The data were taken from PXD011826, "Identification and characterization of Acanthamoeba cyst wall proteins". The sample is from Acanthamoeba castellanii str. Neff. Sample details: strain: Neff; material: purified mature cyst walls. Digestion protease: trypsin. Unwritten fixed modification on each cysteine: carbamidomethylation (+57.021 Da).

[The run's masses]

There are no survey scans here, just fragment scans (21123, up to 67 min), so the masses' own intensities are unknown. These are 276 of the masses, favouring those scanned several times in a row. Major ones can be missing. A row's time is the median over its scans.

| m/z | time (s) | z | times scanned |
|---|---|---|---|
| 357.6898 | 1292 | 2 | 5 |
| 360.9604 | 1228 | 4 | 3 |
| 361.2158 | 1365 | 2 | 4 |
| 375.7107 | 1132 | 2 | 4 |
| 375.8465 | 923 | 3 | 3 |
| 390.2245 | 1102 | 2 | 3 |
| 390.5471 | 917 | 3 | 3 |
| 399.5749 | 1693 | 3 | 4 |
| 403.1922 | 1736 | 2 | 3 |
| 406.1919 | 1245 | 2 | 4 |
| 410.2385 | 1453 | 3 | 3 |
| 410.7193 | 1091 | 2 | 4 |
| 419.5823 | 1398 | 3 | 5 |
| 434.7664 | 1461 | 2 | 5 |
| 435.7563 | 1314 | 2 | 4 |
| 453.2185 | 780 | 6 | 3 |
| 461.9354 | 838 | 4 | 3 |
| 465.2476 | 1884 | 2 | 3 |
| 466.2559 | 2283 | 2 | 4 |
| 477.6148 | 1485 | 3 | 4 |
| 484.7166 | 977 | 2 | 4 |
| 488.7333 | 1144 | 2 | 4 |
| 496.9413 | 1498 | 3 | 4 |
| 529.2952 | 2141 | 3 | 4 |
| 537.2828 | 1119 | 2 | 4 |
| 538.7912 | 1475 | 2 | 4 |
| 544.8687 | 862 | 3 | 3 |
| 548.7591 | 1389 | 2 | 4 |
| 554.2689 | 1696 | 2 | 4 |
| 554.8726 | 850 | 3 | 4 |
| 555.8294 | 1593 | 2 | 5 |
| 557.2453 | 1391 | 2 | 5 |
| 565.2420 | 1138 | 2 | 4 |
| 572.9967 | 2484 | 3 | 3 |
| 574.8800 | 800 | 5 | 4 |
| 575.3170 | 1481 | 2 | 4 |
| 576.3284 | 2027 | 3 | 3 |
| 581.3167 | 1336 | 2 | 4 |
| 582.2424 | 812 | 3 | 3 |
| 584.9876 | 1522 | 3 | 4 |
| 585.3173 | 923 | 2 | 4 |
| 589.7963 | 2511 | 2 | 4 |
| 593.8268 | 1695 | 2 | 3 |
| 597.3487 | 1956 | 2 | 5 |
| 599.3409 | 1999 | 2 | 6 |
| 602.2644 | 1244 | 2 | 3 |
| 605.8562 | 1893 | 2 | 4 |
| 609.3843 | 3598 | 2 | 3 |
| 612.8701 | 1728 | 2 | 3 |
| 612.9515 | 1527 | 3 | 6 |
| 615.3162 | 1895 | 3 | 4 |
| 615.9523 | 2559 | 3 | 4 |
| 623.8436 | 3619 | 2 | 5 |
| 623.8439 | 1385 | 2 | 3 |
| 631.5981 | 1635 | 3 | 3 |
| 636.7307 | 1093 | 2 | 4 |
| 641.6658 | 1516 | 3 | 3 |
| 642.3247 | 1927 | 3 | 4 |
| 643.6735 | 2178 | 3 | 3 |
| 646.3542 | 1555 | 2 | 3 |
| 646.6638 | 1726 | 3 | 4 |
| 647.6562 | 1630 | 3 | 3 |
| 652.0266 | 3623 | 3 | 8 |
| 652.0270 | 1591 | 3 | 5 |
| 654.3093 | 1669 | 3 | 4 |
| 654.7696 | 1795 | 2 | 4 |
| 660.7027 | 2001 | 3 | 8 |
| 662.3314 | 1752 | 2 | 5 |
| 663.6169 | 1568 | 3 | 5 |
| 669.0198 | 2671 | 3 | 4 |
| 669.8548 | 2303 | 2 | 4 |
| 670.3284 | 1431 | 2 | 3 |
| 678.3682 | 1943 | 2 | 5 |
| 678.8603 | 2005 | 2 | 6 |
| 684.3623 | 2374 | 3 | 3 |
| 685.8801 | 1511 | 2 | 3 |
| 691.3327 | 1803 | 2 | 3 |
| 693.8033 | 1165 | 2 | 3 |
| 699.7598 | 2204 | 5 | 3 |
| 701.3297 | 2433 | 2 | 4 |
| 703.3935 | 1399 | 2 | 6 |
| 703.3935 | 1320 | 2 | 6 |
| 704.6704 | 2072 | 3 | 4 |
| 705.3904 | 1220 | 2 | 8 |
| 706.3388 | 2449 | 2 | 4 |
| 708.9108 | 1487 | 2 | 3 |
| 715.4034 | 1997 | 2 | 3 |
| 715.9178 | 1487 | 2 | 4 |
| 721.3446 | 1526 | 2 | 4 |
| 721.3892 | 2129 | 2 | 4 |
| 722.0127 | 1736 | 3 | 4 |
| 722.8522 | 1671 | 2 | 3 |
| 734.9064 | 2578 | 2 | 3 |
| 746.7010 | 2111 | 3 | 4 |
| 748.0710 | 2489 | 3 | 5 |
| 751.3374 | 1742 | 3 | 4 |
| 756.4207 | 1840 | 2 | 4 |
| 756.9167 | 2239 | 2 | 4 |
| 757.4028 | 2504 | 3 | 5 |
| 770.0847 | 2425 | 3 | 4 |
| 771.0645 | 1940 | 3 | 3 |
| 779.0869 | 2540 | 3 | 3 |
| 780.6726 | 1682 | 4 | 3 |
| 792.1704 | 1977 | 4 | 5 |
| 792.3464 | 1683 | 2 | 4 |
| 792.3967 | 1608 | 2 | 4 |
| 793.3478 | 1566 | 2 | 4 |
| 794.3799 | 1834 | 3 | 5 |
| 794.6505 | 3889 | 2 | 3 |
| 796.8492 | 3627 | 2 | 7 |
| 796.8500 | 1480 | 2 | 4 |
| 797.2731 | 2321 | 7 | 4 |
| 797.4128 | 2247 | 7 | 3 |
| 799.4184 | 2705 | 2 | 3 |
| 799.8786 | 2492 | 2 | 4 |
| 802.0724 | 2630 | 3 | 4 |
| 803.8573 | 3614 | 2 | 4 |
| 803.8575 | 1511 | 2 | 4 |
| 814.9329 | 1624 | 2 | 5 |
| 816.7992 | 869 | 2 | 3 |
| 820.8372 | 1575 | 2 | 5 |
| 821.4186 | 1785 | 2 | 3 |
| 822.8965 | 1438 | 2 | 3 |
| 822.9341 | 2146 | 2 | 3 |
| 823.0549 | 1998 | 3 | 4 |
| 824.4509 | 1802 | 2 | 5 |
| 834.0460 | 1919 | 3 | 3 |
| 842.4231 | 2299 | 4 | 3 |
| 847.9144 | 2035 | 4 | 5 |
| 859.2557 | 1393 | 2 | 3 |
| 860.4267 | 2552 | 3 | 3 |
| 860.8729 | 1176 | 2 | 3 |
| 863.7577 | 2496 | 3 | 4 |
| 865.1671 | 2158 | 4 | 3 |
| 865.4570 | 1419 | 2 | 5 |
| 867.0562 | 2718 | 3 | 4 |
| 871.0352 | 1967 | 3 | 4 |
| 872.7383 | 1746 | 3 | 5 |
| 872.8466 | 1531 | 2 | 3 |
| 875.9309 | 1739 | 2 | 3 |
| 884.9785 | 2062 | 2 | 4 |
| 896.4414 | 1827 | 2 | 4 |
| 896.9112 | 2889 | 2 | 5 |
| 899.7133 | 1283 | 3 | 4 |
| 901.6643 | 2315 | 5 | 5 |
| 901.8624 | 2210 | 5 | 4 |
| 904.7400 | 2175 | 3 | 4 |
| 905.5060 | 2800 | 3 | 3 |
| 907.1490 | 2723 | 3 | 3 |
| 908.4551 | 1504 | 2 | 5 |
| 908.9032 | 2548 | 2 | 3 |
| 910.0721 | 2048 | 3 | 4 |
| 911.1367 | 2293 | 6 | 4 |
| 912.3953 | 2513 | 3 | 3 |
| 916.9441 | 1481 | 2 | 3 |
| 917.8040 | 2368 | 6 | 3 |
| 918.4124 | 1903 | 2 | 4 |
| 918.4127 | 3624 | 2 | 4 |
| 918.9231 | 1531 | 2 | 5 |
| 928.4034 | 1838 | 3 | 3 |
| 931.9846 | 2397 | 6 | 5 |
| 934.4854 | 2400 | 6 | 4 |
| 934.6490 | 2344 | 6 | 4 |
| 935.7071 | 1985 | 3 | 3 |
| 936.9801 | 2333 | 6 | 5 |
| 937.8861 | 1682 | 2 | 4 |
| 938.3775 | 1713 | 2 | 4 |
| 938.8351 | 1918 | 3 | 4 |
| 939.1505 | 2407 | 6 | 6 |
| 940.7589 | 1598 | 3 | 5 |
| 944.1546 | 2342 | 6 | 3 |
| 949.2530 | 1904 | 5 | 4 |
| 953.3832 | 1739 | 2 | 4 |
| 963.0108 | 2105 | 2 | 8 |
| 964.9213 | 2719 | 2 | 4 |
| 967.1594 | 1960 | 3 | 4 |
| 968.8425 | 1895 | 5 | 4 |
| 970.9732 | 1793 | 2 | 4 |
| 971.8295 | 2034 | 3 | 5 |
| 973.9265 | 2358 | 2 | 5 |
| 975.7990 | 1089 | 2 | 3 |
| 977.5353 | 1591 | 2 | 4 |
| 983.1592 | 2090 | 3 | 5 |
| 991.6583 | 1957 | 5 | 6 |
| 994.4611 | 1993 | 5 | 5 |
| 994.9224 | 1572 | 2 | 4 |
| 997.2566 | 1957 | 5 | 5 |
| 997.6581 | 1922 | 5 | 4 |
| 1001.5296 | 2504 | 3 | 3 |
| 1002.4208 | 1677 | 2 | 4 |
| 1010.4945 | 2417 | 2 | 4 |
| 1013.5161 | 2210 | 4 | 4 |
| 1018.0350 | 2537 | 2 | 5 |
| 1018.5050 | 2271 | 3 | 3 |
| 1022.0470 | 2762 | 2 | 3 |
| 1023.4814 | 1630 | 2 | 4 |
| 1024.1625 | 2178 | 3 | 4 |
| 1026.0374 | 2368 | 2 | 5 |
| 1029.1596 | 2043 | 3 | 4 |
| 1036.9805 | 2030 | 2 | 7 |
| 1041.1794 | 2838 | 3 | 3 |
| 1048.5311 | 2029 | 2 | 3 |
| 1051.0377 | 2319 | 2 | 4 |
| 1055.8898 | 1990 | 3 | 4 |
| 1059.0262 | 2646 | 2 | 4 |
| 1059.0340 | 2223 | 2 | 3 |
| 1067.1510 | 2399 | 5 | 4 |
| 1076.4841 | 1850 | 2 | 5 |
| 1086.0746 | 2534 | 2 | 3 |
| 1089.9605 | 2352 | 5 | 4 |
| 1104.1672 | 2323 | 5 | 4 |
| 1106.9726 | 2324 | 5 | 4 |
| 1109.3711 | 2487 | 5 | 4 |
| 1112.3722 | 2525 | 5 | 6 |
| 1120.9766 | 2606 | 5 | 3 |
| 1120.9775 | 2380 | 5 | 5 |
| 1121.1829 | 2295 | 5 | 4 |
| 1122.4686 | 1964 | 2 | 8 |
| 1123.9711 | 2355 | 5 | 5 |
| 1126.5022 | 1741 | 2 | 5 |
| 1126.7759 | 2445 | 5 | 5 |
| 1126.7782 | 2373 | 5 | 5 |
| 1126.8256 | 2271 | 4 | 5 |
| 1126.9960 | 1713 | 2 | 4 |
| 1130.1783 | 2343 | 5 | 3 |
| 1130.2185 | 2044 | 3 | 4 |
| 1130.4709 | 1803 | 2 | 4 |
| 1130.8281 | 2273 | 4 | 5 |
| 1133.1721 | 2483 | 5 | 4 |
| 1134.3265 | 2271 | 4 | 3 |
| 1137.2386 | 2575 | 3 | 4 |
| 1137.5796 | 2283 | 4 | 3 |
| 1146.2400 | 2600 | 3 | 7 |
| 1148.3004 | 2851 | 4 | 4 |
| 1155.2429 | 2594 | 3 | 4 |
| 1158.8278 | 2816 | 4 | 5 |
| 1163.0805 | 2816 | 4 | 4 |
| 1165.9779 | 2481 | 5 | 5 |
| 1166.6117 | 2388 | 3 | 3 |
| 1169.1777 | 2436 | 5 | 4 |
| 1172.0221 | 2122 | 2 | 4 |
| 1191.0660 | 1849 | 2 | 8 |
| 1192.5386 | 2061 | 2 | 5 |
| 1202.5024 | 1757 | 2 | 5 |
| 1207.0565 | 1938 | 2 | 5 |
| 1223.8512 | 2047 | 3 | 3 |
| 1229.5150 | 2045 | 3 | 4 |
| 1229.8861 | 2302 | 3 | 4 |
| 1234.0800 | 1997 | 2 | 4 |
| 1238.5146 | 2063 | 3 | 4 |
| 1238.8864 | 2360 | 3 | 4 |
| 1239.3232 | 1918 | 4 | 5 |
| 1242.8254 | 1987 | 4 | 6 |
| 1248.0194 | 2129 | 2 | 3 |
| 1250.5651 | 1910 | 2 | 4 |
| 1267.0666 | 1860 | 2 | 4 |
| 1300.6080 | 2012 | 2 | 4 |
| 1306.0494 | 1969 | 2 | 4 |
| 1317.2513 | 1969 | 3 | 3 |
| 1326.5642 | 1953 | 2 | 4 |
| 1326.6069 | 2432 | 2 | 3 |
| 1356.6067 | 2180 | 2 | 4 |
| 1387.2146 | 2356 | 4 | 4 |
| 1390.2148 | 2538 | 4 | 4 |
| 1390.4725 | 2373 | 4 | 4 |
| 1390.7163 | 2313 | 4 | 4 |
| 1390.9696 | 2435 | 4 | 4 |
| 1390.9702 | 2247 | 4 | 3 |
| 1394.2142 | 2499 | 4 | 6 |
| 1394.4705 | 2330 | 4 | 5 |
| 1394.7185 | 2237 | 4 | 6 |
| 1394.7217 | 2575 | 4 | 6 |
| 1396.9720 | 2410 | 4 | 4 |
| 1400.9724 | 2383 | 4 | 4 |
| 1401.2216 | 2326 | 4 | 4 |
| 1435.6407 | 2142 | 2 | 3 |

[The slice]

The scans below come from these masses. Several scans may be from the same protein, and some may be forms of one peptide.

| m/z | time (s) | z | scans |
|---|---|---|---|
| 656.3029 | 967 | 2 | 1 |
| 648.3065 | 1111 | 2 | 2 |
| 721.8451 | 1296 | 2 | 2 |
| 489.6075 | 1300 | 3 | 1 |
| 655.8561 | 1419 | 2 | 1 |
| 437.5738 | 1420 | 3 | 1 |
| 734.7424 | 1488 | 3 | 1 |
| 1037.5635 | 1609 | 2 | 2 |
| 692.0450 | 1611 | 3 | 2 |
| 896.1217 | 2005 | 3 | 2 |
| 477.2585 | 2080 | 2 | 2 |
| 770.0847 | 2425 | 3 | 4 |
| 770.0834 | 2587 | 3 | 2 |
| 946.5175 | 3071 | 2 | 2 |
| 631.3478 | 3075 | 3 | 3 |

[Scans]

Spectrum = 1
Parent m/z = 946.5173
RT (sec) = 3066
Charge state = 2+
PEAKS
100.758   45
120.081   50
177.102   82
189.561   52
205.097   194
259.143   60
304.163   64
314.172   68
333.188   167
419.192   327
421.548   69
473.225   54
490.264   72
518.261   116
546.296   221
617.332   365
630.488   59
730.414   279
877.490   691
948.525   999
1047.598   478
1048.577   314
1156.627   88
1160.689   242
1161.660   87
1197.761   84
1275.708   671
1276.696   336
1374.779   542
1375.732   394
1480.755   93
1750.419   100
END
Top candidate: GFVDVVDLVAFLANVGTR (confident)
Source protein: CBS domain containing protein (ACA1_077280, L8GM13)
Marked peaks: 120.081 = Imm-F, 177.102 = a2, 205.097 = b2, 259.143 = y2-NH3, 304.163 = b3, 314.172 = int VDV, 333.188 = y3, 419.192 = b4, 490.264 = a5, 518.261 = b5, 546.296 = y5, 617.332 = b6, 730.414 = y7, 877.490 = y8, 948.525 = y9, 1047.598 = y10, 1160.689 = y11, 1275.708 = b12, 1374.779 = y13

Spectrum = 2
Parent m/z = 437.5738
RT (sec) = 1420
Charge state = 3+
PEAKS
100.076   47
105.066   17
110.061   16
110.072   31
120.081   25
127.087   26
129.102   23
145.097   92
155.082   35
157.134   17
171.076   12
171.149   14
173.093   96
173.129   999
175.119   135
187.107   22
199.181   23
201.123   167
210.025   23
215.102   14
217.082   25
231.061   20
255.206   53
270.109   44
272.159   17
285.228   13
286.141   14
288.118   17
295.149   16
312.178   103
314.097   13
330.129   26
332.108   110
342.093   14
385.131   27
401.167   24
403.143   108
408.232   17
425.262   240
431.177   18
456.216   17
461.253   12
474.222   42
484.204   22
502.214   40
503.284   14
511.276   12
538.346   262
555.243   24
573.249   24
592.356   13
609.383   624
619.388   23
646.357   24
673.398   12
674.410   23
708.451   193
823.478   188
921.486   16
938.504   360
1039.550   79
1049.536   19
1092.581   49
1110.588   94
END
Top candidate: SIATDDVAILHR (confident)
Source protein: CBS domain containing protein (ACA1_077280, L8GM13)
Marked peaks: 110.072 = Imm-H, 145.097 = int AT-CO, 155.082 = int AT-H2O, 173.093 = int AT, 173.129 = a2, 175.119 = y1, 187.107 = int DV-CO, 201.123 = b2, 215.102 = int DV, 217.082 = int TD, 231.061 = int DD, 270.109 = int ATD-H2O, 272.159 = b3, 286.141 = int DVA, 288.118 = int ATD, 295.149 = y2-NH3, 312.178 = y2, 314.097 = int TDD-H2O, 330.129 = int DDV, 332.108 = int TDD, 401.167 = int DDVA, 403.143 = int ATDD, 408.232 = y3-NH3, 425.262 = y3, 431.177 = int TDDV, 511.276 = y9-H2O^2+, 538.346 = y4, 592.356 = y5-NH3, 609.383 = y5, 708.451 = y6, 823.478 = y7, 921.486 = y8-NH3, 938.504 = y8, 1039.550 = y9, 1092.581 = y10-H2O, 1110.588 = y10

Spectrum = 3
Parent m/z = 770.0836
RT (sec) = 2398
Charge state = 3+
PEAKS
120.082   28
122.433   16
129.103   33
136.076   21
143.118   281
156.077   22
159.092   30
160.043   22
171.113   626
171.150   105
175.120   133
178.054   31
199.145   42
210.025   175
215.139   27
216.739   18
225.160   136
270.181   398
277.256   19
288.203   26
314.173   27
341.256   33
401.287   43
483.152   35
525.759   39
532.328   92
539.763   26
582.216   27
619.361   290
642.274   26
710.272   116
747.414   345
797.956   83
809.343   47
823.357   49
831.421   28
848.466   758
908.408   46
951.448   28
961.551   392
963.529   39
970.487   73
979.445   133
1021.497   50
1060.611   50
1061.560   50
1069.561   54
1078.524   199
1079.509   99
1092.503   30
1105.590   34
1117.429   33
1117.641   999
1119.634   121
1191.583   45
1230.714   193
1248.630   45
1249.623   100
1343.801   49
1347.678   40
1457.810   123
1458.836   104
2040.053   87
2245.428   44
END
Top candidate: VAVVDDNHN(deam)LIGVLTQSMLLR (possible) or VAVVDDN(deam)HNLIGVLTQSMLLR (possible)
Source protein: CBS domain containing protein (ACA1_077280, L8GM13)
Marked peaks under the best match: 143.118 = a2, 171.113 = b2, 171.150 = int VV-CO, 175.120 = y1, 199.145 = int VV, 215.139 = int LT, 270.181 = b3, 288.203 = y2, 314.173 = int VVD, 401.287 = y3, 532.328 = y4, 539.763 = b10^2+, 619.361 = y5, 747.414 = y6, 848.466 = y7, 961.551 = y8, 970.487 = y17^2+, 1060.611 = y9, 1069.561 = y19^2+, 1078.524 = b10, 1117.641 = y10, 1191.583 = b11, 1230.714 = y11, 1248.630 = b12, 1343.801 = y12, 1347.678 = b13, 1458.836 = y13

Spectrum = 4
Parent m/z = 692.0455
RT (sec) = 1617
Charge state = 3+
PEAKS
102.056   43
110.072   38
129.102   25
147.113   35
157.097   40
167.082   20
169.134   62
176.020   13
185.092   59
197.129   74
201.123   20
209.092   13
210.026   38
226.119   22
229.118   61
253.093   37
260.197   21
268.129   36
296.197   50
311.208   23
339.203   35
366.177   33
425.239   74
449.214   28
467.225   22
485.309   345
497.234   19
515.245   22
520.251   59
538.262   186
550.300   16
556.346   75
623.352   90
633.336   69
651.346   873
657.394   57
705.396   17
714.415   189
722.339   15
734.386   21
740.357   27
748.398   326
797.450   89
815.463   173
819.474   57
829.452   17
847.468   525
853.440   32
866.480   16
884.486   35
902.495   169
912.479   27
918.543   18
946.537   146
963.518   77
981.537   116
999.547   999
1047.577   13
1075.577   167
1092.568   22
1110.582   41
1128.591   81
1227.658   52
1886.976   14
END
Top candidate: HDLTALPVVEPSTGTAPGAIK (confident)
Source protein: CBS domain containing protein (ACA1_077280, L8GM13)
Marked peaks: 102.056 = Imm-E, 110.072 = Imm-H, 129.102 = y1-H2O, 147.113 = y1, 157.097 = int PS-CO, 167.082 = int PS-H2O, 169.134 = int PV-CO, 185.092 = int PS, 197.129 = int PV, 201.123 = int DL-CO, 226.119 = int APG, 229.118 = int DL, 253.093 = b2, 260.197 = y2, 296.197 = int PVV, 339.203 = int PGAI, 366.177 = b3, 425.239 = int PVVE, 449.214 = b4-H2O, 467.225 = b4, 485.309 = y5, 515.245 = int PSTGTA, 520.251 = b5-H2O, 538.262 = b5, 556.346 = y6, 623.352 = a6, 633.336 = b6-H2O, 651.346 = b6, 657.394 = y7, 714.415 = y8, 748.398 = b7, 797.450 = y9-H2O, 815.463 = y9, 819.474 = a8, 829.452 = b8-H2O, 847.468 = b8, 884.486 = y10-H2O, 902.495 = y10, 918.543 = a9, 946.537 = b9, 981.537 = y11-H2O, 999.547 = y11, 1047.577 = a10, 1075.577 = b10, 1110.582 = y12-H2O, 1128.591 = y12, 1227.658 = y13

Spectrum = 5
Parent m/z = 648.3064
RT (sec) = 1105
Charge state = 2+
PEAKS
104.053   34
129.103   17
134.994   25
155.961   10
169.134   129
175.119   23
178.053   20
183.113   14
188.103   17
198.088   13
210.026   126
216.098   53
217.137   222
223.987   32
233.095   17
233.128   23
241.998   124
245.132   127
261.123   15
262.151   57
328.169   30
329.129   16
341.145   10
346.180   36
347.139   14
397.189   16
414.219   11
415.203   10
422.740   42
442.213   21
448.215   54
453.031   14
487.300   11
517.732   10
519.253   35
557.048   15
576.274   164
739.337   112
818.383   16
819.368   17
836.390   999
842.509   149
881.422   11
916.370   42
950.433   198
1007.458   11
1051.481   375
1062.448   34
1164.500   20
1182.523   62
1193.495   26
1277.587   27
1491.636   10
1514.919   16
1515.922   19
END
Top candidate: IMTNPYGAGESR (confident)
Source protein: CBS domain containing protein (ACA1_077280, L8GM13)
Marked peaks: 104.053 = Imm-M, 175.119 = y1, 188.103 = int TN-CO, 198.088 = int TN-H2O, 216.098 = int TN, 217.137 = a2, 233.095 = int MT, 233.128 = int PY-CO, 245.132 = b2, 261.123 = int PY, 262.151 = y2, 328.169 = b3-H2O, 329.129 = int MTN-H2O, 346.180 = b3, 347.139 = int MTN, 442.213 = b4-H2O, 448.215 = y4, 517.732 = y10-NH3^2+, 519.253 = y5, 576.274 = y6, 739.337 = y7, 818.383 = y8-H2O, 819.368 = y8-NH3, 836.390 = y8, 950.433 = y9, 1051.481 = y10, 1182.523 = y11

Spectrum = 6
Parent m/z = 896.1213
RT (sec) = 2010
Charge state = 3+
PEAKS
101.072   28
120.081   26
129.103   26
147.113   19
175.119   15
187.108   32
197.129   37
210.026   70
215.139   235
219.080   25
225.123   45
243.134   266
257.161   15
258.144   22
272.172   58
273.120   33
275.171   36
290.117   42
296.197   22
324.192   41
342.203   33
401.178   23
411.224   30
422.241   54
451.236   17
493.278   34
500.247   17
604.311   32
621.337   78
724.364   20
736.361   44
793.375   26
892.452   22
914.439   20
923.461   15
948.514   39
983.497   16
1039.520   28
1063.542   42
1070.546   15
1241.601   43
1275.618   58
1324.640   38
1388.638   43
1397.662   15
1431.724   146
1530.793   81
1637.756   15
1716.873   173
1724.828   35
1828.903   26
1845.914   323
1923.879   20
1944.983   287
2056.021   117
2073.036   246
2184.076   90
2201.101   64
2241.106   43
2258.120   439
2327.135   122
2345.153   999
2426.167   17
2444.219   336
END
Top candidate: ELVSGQQVEWVRPDDLVDQAFQK (confident)
Source protein: CBS domain containing protein (ACA1_077280, L8GM13)
Marked peaks: 101.072 = Imm-Q, 120.081 = Imm-F, 129.103 = y1-H2O, 147.113 = y1, 187.108 = int VS, 215.139 = a2, 225.123 = b2-H2O, 243.134 = b2, 257.161 = y2-H2O, 258.144 = y2-NH3, 273.120 = int SGQ, 275.171 = y2, 324.192 = b3-H2O, 342.203 = b3, 401.178 = int SGQQ, 411.224 = b4-H2O, 422.241 = y3, 493.278 = y4, 604.311 = y5-NH3, 621.337 = y5, 724.364 = b7-H2O, 736.361 = y6, 923.461 = y15^2+, 948.514 = y8, 1063.542 = y9, 1275.618 = y11, 1431.724 = y12, 1530.793 = y13, 1716.873 = y14, 1845.914 = y15, 1944.983 = y16, 2056.021 = y17-NH3, 2073.036 = y17, 2184.076 = y18-NH3, 2201.101 = y18, 2241.106 = y19-NH3, 2258.120 = y19, 2327.135 = y20-H2O, 2345.153 = y20, 2444.219 = y21

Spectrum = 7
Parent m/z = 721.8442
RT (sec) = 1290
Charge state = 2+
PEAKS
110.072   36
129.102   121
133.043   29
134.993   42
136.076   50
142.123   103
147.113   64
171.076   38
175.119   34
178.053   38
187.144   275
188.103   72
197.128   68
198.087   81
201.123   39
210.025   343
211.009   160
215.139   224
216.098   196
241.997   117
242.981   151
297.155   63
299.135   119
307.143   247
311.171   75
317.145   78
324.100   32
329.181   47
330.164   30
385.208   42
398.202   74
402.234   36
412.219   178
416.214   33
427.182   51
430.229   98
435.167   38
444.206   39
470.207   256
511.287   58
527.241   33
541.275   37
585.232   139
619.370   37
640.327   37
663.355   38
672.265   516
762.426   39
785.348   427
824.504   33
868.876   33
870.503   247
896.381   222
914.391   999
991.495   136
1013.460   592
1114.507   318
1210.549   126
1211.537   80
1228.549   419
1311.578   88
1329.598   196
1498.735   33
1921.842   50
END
Top candidate: ITNTVEISDYCK (confident)
Source protein: CBS domain containing protein (ACA1_077280, L8GM13)
Marked peaks: 129.102 = y1-H2O, 133.043 = Imm-C(cam), 136.076 = Imm-Y, 147.113 = y1, 187.144 = a2, 188.103 = int TN-CO, 197.128 = b2-H2O, 198.087 = int TN-H2O, 201.123 = int TV, 215.139 = b2, 216.098 = int TN, 299.135 = int TNT-H2O, 307.143 = y2, 311.171 = b3-H2O, 317.145 = int TNT, 324.100 = int YC, 329.181 = b3, 330.164 = int TVE, 402.234 = a4, 412.219 = b4-H2O, 416.214 = int TNTV, 430.229 = b4, 444.206 = int NTVE, 470.207 = y3, 511.287 = b5-H2O, 585.232 = y4, 640.327 = b6-H2O, 672.265 = y5, 785.348 = y6, 896.381 = y7-H2O, 914.391 = y7, 1013.460 = y8, 1114.507 = y9, 1210.549 = y10-H2O, 1228.549 = y10, 1311.578 = y11-H2O, 1329.598 = y11

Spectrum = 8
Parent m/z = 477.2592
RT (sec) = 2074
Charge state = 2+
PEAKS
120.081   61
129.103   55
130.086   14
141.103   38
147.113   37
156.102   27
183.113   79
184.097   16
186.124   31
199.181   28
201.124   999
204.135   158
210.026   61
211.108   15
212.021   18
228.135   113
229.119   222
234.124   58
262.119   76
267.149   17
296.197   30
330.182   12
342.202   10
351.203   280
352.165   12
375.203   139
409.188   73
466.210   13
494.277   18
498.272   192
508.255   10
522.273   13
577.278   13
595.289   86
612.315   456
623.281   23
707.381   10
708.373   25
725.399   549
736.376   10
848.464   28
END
Top candidate: DLINFFGK (confident)
Source protein: CBS domain containing protein (ACA1_077280, L8GM13)
Marked peaks: 120.081 = Imm-F, 129.103 = y1-H2O, 130.086 = y1-NH3, 147.113 = y1, 186.124 = y2-H2O, 201.124 = a2, 204.135 = y2, 211.108 = b2-H2O, 228.135 = int IN, 229.119 = b2, 234.124 = int NF-CO, 262.119 = int NF, 342.202 = b3, 351.203 = y3, 352.165 = int FFG, 375.203 = int INF, 409.188 = int NFF, 466.210 = int NFFG, 498.272 = y4, 522.273 = int INFF, 595.289 = y5-NH3, 612.315 = y5, 708.373 = y6-NH3, 725.399 = y6

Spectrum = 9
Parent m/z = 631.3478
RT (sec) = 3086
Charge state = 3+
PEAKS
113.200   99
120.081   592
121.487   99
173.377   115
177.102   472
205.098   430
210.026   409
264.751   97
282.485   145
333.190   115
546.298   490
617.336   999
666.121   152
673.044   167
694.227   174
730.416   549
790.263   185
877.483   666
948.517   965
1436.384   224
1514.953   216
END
The same neutral mass as scan 1, at another charge and at about the same time. Recurring here: that scan's b2, b6, y3, y5, y7, y8 and y9.
Top candidate: GFVDVVDLVAFLANVGTR (probable)
Source protein: CBS domain containing protein (ACA1_077280, L8GM13)
Marked peaks: 120.081 = Imm-F, 177.102 = a2, 205.098 = b2, 333.190 = y3, 546.298 = y5, 617.336 = b6, 730.416 = y7, 877.483 = y8, 948.517 = y9

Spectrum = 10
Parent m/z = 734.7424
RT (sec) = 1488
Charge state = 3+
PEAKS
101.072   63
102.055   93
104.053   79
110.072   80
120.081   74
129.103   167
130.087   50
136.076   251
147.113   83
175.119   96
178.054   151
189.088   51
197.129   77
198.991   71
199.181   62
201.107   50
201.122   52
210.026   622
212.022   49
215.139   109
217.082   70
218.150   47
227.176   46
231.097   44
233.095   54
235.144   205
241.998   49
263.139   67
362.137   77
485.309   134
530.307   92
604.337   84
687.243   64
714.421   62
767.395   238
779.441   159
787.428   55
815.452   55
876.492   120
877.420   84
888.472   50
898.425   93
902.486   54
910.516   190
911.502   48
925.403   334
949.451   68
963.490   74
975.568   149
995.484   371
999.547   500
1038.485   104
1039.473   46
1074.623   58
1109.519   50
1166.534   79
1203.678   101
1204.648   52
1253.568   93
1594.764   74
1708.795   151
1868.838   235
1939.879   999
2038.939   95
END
Relative to scan 4, this peptide measures about 128.09 Da heavier. Recurring here: scan 4's y1, y5, y8, y9, y10 and y11. Shifted by that mass: scan 4's b6 to 779.441 (b7 here), b7 to 876.492 (b8 here), b8 to 975.568 (b9 here), b9 to 1074.623 (b10 here), b10 to 1203.678 (b11 here).
Top candidate: KHDLTALPVVEPSTGTAPGAIK (confident)
Source protein: CBS domain containing protein (ACA1_077280, L8GM13)
Marked peaks: 102.055 = Imm-E, 110.072 = Imm-H, 129.103 = y1-H2O, 130.087 = y1-NH3, 147.113 = y1, 485.309 = y5, 714.421 = y8, 779.441 = b7, 815.452 = y9, 876.492 = b8, 902.486 = y10, 911.502 = y19^2+, 963.490 = b20-NH3^2+, 975.568 = b9, 999.547 = y11, 1074.623 = b10, 1203.678 = b11

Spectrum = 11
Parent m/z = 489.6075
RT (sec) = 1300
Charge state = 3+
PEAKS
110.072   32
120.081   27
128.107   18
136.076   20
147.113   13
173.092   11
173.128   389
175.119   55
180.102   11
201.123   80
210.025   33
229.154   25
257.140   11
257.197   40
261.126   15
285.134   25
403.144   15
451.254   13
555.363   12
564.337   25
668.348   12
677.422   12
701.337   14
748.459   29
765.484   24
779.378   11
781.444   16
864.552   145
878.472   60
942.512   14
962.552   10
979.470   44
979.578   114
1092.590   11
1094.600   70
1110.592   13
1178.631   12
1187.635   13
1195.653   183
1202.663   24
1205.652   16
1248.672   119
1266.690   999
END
Compared with scan 2, the neutral mass is about 156.10 Da heavier. The peaks in common include that scan's b2 and y1. Shifted by that mass: that scan's y5 to 765.484 (y6 here), y6 to 864.552 (y7 here), y7 to 979.578 (y8 here), y8 to 1094.600 (y9 here), y9 to 1195.653 (y10 here).
Top candidate: SIATDDVAILHRR (confident)
Source protein: CBS domain containing protein (ACA1_077280, L8GM13)
Marked peaks: 110.072 = Imm-H, 173.092 = int AT, 173.128 = a2, 175.119 = y1, 201.123 = b2, 403.144 = int ATDD, 451.254 = y3-NH3, 564.337 = y4-NH3, 677.422 = y5-NH3, 748.459 = y6-NH3, 765.484 = y6, 864.552 = y7, 962.552 = y8-NH3, 979.578 = y8, 1094.600 = y9, 1178.631 = y10-NH3, 1195.653 = y10, 1248.672 = y11-H2O, 1266.690 = y11

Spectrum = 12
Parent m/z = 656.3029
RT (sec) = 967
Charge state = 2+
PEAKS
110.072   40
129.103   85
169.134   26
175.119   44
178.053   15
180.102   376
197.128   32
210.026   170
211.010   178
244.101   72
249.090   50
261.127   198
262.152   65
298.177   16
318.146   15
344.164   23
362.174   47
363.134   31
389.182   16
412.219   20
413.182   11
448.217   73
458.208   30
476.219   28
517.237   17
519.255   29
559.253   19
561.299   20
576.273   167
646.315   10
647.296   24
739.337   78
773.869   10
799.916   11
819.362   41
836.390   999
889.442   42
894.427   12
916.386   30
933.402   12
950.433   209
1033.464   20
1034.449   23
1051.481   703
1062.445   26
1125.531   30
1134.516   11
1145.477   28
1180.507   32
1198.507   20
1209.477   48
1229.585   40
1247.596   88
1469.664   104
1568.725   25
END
Compared with scan 5, this peptide measures about 15.99 Da heavier. The peaks in common include that scan's y2, y4, y5, y6, y7, y8, y9 and y10. Shifted by that mass: scan 5's b2 to 261.127, b3 to 362.174, y11 to 1198.507.
Top candidate: IM(ox)TNPYGAGESR (confident)
Source protein: CBS domain containing protein (ACA1_077280, L8GM13)
Marked peaks: 175.119 = y1, 197.128 = b2-CH4SO, 249.090 = int M(ox)T, 261.127 = b2, 262.152 = y2, 298.177 = b3-CH4SO, 318.146 = int PYG, 344.164 = b3-H2O, 362.174 = b3, 363.134 = int M(ox)TN, 389.182 = int PYGA, 412.219 = b4-CH4SO, 448.217 = y4, 458.208 = b4-H2O, 476.219 = b4, 517.237 = y10-H2O^2+, 519.255 = y5, 559.253 = y6-NH3, 576.273 = y6, 647.296 = parent-H2O^2+, 739.337 = y7, 819.362 = y8-NH3, 836.390 = y8, 933.402 = y9-NH3, 950.433 = y9, 1033.464 = y10-H2O, 1034.449 = y10-NH3, 1051.481 = y10, 1134.516 = y11-CH4SO, 1180.507 = y11-H2O, 1198.507 = y11

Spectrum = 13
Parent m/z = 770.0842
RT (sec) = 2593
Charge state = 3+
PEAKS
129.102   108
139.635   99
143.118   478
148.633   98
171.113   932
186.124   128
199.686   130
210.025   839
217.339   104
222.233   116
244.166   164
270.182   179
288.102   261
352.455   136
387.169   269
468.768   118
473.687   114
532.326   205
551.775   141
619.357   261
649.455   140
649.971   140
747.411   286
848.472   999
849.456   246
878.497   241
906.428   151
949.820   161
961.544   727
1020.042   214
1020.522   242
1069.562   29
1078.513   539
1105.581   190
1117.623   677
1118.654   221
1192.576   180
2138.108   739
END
Top candidate: VAVVDDNHN(deam)LIGVLTQSMLLR (possible) or VAVVDDN(deam)HNLIGVLTQSMLLR (unlikely)
Source protein: CBS domain containing protein (ACA1_077280, L8GM13)
Marked peaks under the best match: 143.118 = a2, 171.113 = b2, 270.182 = b3, 532.326 = y4, 619.357 = y5, 747.411 = y6, 848.472 = y7, 961.544 = y8, 1020.042 = y18^2+, 1069.562 = y19^2+, 1078.513 = b10, 1117.623 = y10, 2138.108 = y19

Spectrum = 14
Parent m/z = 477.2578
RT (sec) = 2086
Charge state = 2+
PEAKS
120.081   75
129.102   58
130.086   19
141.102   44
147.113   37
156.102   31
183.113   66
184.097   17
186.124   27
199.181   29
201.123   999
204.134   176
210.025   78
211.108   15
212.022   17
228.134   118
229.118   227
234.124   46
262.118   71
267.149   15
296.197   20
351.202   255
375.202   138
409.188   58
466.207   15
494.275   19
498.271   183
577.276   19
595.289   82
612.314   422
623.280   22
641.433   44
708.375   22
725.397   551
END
The same precursor as scan 8 and at about the same time. Recurring here: that scan's b2, y1, y2, y3, y4, y5 and y6.
Top candidate: DLINFFGK (confident)
Source protein: CBS domain containing protein (ACA1_077280, L8GM13)
Marked peaks: 120.081 = Imm-F, 129.102 = y1-H2O, 130.086 = y1-NH3, 147.113 = y1, 186.124 = y2-H2O, 201.123 = a2, 204.134 = y2, 211.108 = b2-H2O, 228.134 = int IN, 229.118 = b2, 234.124 = int NF-CO, 262.118 = int NF, 351.202 = y3, 375.202 = int INF, 409.188 = int NFF, 466.207 = int NFFG, 498.271 = y4, 595.289 = y5-NH3, 612.314 = y5, 708.375 = y6-NH3, 725.397 = y6

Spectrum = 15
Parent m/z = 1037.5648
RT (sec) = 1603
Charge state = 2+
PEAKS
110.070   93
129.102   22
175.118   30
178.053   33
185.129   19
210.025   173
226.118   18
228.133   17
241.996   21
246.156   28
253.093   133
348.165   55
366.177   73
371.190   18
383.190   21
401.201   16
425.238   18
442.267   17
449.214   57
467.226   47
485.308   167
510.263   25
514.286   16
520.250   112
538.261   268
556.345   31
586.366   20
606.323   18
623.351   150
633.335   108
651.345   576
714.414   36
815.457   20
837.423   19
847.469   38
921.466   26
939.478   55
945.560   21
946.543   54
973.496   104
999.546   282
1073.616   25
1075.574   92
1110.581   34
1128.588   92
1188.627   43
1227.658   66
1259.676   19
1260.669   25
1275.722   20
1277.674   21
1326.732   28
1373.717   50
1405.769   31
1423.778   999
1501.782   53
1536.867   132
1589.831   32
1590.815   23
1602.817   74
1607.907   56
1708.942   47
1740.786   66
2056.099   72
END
The same neutral mass as scan 4, in a different charge state and at about the same time. The peaks in common include that scan's b10, y5, y6, y8, y9, y11, y12 and y13.
Top candidate: HDLTALPVVEPSTGTAPGAIK (confident)
Source protein: CBS domain containing protein (ACA1_077280, L8GM13)
Marked peaks: 110.070 = Imm-H, 129.102 = y1-H2O, 185.129 = int AL, 226.118 = int APG, 253.093 = b2, 348.165 = b3-H2O, 366.177 = b3, 401.201 = int DLTA, 425.238 = int PVVE, 449.214 = b4-H2O, 467.226 = b4, 485.308 = y5, 510.263 = a5, 520.250 = b5-H2O, 538.261 = b5, 556.345 = y6, 623.351 = a6, 633.335 = b6-H2O, 651.345 = b6, 714.414 = y8, 815.457 = y9, 847.469 = b8, 946.543 = b9, 999.546 = y11, 1075.574 = b10, 1110.581 = y12-H2O, 1128.588 = y12, 1227.658 = y13, 1259.676 = b12, 1260.669 = b12 M+1, 1326.732 = y14, 1405.769 = y15-H2O, 1423.778 = y15, 1536.867 = y16, 1589.831 = b16, 1607.907 = y17, 1708.942 = y18

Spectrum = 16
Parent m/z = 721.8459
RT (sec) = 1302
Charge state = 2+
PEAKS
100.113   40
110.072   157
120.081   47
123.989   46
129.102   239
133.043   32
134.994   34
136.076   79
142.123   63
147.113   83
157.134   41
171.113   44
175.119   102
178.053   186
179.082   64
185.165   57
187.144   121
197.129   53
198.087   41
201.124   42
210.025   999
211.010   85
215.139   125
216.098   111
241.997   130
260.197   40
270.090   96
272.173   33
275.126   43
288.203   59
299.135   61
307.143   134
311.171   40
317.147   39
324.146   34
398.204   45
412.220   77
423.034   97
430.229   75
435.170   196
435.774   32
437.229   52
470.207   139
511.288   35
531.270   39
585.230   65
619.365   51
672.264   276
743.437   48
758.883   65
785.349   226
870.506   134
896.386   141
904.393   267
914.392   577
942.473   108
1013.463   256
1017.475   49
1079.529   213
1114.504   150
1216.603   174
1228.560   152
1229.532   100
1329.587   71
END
The same precursor as scan 7 and at about the same time. Recurring here: that scan's y4, y5, y6, y7, y8, y9, y10 and y11.
Top candidate: ITNTVEISDYCK (confident)
Source protein: CBS domain containing protein (ACA1_077280, L8GM13)
Marked peaks: 129.102 = y1-H2O, 133.043 = Imm-C(cam), 136.076 = Imm-Y, 147.113 = y1, 187.144 = a2, 197.129 = b2-H2O, 215.139 = b2, 299.135 = int TNT-H2O, 307.143 = y2, 311.171 = b3-H2O, 317.147 = int TNT, 412.220 = b4-H2O, 430.229 = b4, 470.207 = y3, 511.288 = b5-H2O, 585.230 = y4, 672.264 = y5, 785.349 = y6, 896.386 = y7-H2O, 914.392 = y7, 1013.463 = y8, 1114.504 = y9, 1228.560 = y10, 1329.587 = y11

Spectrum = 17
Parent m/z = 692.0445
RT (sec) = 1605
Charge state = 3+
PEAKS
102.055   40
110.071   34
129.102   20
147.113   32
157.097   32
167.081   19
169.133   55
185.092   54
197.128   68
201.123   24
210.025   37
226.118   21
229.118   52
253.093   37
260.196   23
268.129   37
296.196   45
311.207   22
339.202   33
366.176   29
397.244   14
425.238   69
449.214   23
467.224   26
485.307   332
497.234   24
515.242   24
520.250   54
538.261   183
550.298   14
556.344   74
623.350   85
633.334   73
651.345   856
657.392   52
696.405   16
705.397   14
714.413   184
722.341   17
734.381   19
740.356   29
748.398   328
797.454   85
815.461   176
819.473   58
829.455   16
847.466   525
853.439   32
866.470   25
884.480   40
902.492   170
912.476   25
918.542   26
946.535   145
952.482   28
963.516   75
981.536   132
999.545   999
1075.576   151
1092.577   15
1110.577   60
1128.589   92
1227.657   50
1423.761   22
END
Same precursor as scan 4 and at about the same time. Shared peaks include that scan's y6, y7, y8, y9, y10, y11, y12 and y13.
Top candidate: HDLTALPVVEPSTGTAPGAIK (confident)
Source protein: CBS domain containing protein (ACA1_077280, L8GM13)
Marked peaks: 102.055 = Imm-E, 110.071 = Imm-H, 129.102 = y1-H2O, 147.113 = y1, 157.097 = int PS-CO, 167.081 = int PS-H2O, 169.133 = int PV-CO, 185.092 = int PS, 197.128 = int PV, 201.123 = int DL-CO, 226.118 = int APG, 229.118 = int DL, 253.093 = b2, 260.196 = y2, 296.196 = int PVV, 339.202 = int PGAI, 366.176 = b3, 425.238 = int PVVE, 449.214 = b4-H2O, 467.224 = b4, 485.307 = y5, 515.242 = int PSTGTA, 520.250 = b5-H2O, 538.261 = b5, 556.344 = y6, 623.350 = a6, 633.334 = b6-H2O, 651.345 = b6, 657.392 = y7, 696.405 = y8-H2O, 714.413 = y8, 748.398 = b7, 797.454 = y9-H2O, 815.461 = y9, 819.473 = a8, 829.455 = b8-H2O, 847.466 = b8, 884.480 = y10-H2O, 902.492 = y10, 918.542 = a9, 946.535 = b9, 981.536 = y11-H2O, 999.545 = y11, 1075.576 = b10, 1110.577 = y12-H2O, 1128.589 = y12, 1227.657 = y13

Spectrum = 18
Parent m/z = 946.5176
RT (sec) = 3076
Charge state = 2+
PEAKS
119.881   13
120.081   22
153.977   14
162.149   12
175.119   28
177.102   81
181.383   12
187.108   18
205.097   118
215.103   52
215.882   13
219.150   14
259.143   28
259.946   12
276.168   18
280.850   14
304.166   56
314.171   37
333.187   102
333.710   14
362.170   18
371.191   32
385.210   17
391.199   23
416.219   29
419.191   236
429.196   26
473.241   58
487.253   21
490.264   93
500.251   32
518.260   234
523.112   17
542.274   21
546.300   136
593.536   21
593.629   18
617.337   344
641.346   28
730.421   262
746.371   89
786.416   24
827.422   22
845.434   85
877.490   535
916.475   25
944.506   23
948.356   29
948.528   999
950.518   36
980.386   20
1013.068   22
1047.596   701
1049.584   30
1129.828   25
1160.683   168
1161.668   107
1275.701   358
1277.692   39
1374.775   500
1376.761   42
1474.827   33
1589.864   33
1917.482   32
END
The same precursor as scan 1 and at about the same time. Recurring here: that scan's y3, y5, y7, y8, y9, y10, y11 and y13.
Top candidate: GFVDVVDLVAFLANVGTR (confident)
Source protein: CBS domain containing protein (ACA1_077280, L8GM13)
Marked peaks: 120.081 = Imm-F, 175.119 = y1, 177.102 = a2, 187.108 = int VD-CO, 205.097 = b2, 215.103 = int VD, 259.143 = y2-NH3, 276.168 = y2, 304.166 = b3, 314.171 = int VDV, 333.187 = y3, 362.170 = int FVD, 391.199 = a4, 419.191 = b4, 429.196 = int DVVD, 490.264 = a5, 500.251 = b5-H2O, 518.260 = b5, 546.300 = y5, 730.421 = y7, 845.434 = b8, 877.490 = y8, 944.506 = b9, 948.528 = y9, 1047.596 = y10, 1160.683 = y11, 1275.701 = b12, 1374.775 = y13

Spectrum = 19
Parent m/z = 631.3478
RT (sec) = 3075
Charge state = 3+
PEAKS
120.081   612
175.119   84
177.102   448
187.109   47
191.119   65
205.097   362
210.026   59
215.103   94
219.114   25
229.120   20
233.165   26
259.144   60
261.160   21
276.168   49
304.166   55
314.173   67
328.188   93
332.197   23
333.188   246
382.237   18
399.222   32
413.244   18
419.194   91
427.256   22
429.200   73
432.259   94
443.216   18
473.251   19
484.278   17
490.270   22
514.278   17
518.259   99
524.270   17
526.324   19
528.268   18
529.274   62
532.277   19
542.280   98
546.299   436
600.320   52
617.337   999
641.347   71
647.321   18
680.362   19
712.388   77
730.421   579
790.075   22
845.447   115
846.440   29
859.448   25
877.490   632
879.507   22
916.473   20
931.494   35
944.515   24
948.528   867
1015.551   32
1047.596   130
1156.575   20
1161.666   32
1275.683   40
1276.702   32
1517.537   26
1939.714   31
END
The same precursor as scan 9 and at about the same time. Recurring here: scan 9's b2, b6, y3, y5, y7, y8 and y9.
Top candidate: GFVDVVDLVAFLANVGTR (confident)
Source protein: CBS domain containing protein (ACA1_077280, L8GM13)
Marked peaks: 120.081 = Imm-F, 175.119 = y1, 177.102 = a2, 187.109 = int VD-CO, 191.119 = int AF-CO, 205.097 = b2, 215.103 = int VD, 219.114 = int AF, 229.120 = int DL, 233.165 = int FL-CO, 259.144 = y2-NH3, 261.160 = int FL, 276.168 = y2, 304.166 = b3, 314.173 = int VDV, 328.188 = int VDL, 332.197 = int AFL, 333.188 = y3, 399.222 = int DLVA, 419.194 = b4, 427.256 = int VVDL, 429.200 = int DVVD, 432.259 = y4, 490.270 = a5, 518.259 = b5, 529.274 = y5-NH3, 546.299 = y5, 600.320 = y6-NH3, 617.337 = b6, 730.421 = y7, 845.447 = b8, 877.490 = y8, 931.494 = y9-NH3, 944.515 = b9, 948.528 = y9, 1015.551 = b10, 1047.596 = y10, 1275.683 = b12

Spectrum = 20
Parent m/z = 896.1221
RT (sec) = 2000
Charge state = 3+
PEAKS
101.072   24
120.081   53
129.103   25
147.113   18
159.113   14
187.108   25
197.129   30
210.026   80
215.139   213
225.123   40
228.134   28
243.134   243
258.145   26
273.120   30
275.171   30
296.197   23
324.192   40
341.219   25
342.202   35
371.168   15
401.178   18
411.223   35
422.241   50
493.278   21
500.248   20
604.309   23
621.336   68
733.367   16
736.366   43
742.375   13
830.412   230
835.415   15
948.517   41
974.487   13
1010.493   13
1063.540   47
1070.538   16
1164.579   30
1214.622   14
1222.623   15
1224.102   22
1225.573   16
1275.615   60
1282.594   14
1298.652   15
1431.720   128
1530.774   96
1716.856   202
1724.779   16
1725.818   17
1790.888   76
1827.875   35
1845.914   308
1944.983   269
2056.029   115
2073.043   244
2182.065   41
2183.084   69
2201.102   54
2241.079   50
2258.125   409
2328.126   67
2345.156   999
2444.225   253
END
Same precursor as scan 6 and at about the same time. Recurring here: scan 6's y12, y15, y16, y17, y18, y19, y20 and y21.
Top candidate: ELVSGQQVEWVRPDDLVDQAFQK (confident)
Source protein: CBS domain containing protein (ACA1_077280, L8GM13)
Marked peaks: 101.072 = Imm-Q, 120.081 = Imm-F, 129.103 = y1-H2O, 147.113 = y1, 159.113 = int VS-CO, 187.108 = int VS, 215.139 = a2, 225.123 = b2-H2O, 228.134 = int QV, 243.134 = b2, 258.145 = y2-NH3, 273.120 = int SGQ, 275.171 = y2, 324.192 = b3-H2O, 342.202 = b3, 401.178 = int SGQQ, 411.223 = b4-H2O, 422.241 = y3, 493.278 = y4, 604.309 = y5-NH3, 621.336 = y5, 736.366 = y6, 742.375 = b7, 948.517 = y8, 1063.540 = y9, 1222.623 = y21^2+, 1275.615 = y11, 1431.720 = y12, 1845.914 = y15, 1944.983 = y16, 2056.029 = y17-NH3, 2073.043 = y17, 2183.084 = y18-H2O, 2201.102 = y18, 2241.079 = y19-NH3, 2258.125 = y19, 2328.126 = y20-NH3, 2345.156 = y20, 2444.225 = y21

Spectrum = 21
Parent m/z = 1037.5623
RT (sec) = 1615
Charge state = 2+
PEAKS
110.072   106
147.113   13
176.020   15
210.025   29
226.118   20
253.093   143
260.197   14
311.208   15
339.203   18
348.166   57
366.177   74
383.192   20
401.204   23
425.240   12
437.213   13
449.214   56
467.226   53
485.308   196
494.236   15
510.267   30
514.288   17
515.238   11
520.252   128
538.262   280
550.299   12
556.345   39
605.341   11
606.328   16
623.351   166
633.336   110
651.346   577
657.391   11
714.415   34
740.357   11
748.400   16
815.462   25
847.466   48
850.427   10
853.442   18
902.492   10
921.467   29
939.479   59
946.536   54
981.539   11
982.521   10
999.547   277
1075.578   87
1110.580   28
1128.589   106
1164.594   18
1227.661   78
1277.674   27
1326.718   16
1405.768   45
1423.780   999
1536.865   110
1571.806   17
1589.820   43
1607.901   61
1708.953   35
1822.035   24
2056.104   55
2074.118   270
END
The same neutral mass as scan 17, in a different charge state and at about the same time. Shared peaks include scan 17's y6, y7, y8, y9, y10, y11, y12 and y13.
Top candidate: HDLTALPVVEPSTGTAPGAIK (confident)
Source protein: CBS domain containing protein (ACA1_077280, L8GM13)
Marked peaks: 110.072 = Imm-H, 147.113 = y1, 226.118 = int APG, 253.093 = b2, 260.197 = y2, 339.203 = int PGAI, 348.166 = b3-H2O, 366.177 = b3, 401.204 = int DLTA, 425.240 = int PVVE, 449.214 = b4-H2O, 467.226 = b4, 485.308 = y5, 510.267 = a5, 520.252 = b5-H2O, 538.262 = b5, 556.345 = y6, 623.351 = a6, 633.336 = b6-H2O, 651.346 = b6, 657.391 = y7, 714.415 = y8, 748.400 = b7, 815.462 = y9, 847.466 = b8, 902.492 = y10, 946.536 = b9, 981.539 = y11-H2O, 982.521 = y11-NH3, 999.547 = y11, 1075.578 = b10, 1110.580 = y12-H2O, 1128.589 = y12, 1227.661 = y13, 1326.718 = y14, 1405.768 = y15-H2O, 1423.780 = y15, 1536.865 = y16, 1571.806 = b16-H2O, 1589.820 = b16, 1607.901 = y17, 1708.953 = y18, 1822.035 = y19, 2074.118 = parent

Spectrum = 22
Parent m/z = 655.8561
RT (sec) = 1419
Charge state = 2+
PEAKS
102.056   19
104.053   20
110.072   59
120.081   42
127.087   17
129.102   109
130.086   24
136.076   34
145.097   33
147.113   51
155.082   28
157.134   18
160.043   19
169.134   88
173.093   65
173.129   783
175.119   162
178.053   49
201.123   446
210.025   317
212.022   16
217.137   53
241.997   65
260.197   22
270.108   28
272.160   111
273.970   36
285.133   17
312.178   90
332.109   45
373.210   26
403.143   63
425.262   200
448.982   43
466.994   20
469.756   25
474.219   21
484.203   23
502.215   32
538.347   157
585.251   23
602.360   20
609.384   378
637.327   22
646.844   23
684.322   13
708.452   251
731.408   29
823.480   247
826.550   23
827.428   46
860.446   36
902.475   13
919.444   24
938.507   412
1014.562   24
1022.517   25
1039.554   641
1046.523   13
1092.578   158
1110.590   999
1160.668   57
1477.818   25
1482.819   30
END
Same neutral mass as scan 2, in a different charge state and at about the same time. Shared peaks include scan 2's y3, y4, y5, y6, y7, y8, y9 and y10.
Top candidate: SIATDDVAILHR (confident)
Source protein: CBS domain containing protein (ACA1_077280, L8GM13)
Marked peaks: 110.072 = Imm-H, 145.097 = int AT-CO, 155.082 = int AT-H2O, 173.093 = int AT, 173.129 = a2, 175.119 = y1, 201.123 = b2, 272.160 = b3, 312.178 = y2, 332.109 = int TDD, 373.210 = b4, 403.143 = int ATDD, 425.262 = y3, 469.756 = y8^2+, 538.347 = y4, 585.251 = b6-H2O, 609.384 = y5, 684.322 = b7-H2O, 708.452 = y6, 823.480 = y7, 938.507 = y8, 1039.554 = y9, 1092.578 = y10-H2O, 1110.590 = y10

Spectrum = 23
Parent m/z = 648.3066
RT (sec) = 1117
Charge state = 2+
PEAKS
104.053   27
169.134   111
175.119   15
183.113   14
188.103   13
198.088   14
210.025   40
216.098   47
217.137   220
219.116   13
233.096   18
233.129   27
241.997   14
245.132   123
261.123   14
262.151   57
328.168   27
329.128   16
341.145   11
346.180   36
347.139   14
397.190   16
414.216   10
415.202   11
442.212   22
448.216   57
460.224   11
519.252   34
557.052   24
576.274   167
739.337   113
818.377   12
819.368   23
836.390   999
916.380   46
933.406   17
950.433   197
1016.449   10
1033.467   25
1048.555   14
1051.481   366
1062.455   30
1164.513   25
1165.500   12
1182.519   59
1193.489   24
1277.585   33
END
The same precursor as scan 5 and at about the same time. Recurring here: scan 5's y4, y5, y6, y7, y8, y9, y10 and y11.
Top candidate: IMTNPYGAGESR (confident)
Source protein: CBS domain containing protein (ACA1_077280, L8GM13)
Marked peaks: 104.053 = Imm-M, 175.119 = y1, 188.103 = int TN-CO, 198.088 = int TN-H2O, 216.098 = int TN, 217.137 = a2, 233.096 = int MT, 233.129 = int PY-CO, 245.132 = b2, 261.123 = int PY, 262.151 = y2, 328.168 = b3-H2O, 329.128 = int MTN-H2O, 346.180 = b3, 347.139 = int MTN, 442.212 = b4-H2O, 448.216 = y4, 460.224 = b4, 519.252 = y5, 576.274 = y6, 739.337 = y7, 818.377 = y8-H2O, 819.368 = y8-NH3, 836.390 = y8, 933.406 = y9-NH3, 950.433 = y9, 1016.449 = b10-H2O, 1033.467 = y10-H2O, 1051.481 = y10, 1164.513 = y11-H2O, 1165.500 = y11-NH3, 1182.519 = y11

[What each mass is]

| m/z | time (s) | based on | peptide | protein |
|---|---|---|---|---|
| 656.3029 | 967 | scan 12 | IM(ox)TNPYGAGESR | CBS domain containing protein (L8GM13) |
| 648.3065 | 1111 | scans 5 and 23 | IMTNPYGAGESR | CBS domain containing protein (L8GM13) |
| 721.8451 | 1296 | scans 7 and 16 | ITNTVEISDYCK | CBS domain containing protein (L8GM13) |
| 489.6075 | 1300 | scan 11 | SIATDDVAILHRR | CBS domain containing protein (L8GM13) |
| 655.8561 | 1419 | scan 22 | SIATDDVAILHR | CBS domain containing protein (L8GM13) |
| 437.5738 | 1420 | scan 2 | SIATDDVAILHR | CBS domain containing protein (L8GM13) |
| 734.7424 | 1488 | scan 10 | KHDLTALPVVEPSTGTAPGAIK | CBS domain containing protein (L8GM13) |
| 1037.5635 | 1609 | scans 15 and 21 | HDLTALPVVEPSTGTAPGAIK | CBS domain containing protein (L8GM13) |
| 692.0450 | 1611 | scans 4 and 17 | HDLTALPVVEPSTGTAPGAIK | CBS domain containing protein (L8GM13) |
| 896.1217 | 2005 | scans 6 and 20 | ELVSGQQVEWVRPDDLVDQAFQK | CBS domain containing protein (L8GM13) |
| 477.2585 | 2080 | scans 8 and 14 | DLINFFGK | CBS domain containing protein (L8GM13) |
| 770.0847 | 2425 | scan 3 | VAVVDDNHN(deam)LIGVLTQSMLLR (site uncertain) | CBS domain containing protein (L8GM13) |
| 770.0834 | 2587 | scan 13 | VAVVDDNHN(deam)LIGVLTQSMLLR (site uncertain) | CBS domain containing protein (L8GM13) |
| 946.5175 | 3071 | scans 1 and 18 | GFVDVVDLVAFLANVGTR | CBS domain containing protein (L8GM13) |
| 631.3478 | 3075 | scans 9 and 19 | GFVDVVDLVAFLANVGTR | CBS domain containing protein (L8GM13) |

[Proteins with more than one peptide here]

- Scans 1, 2, 3, 4, 5, 6, 7, 8, 9, 10, 11, 12, 13, 14, 15, 16, 17, 18, 19, 20, 21, 22 and 23: 10 peptides of CBS domain containing protein (ACA1_077280, L8GM13). These scans cover residues 7-29, 32-96, 102-113, 128-135 and 143-163 of its 318 residues.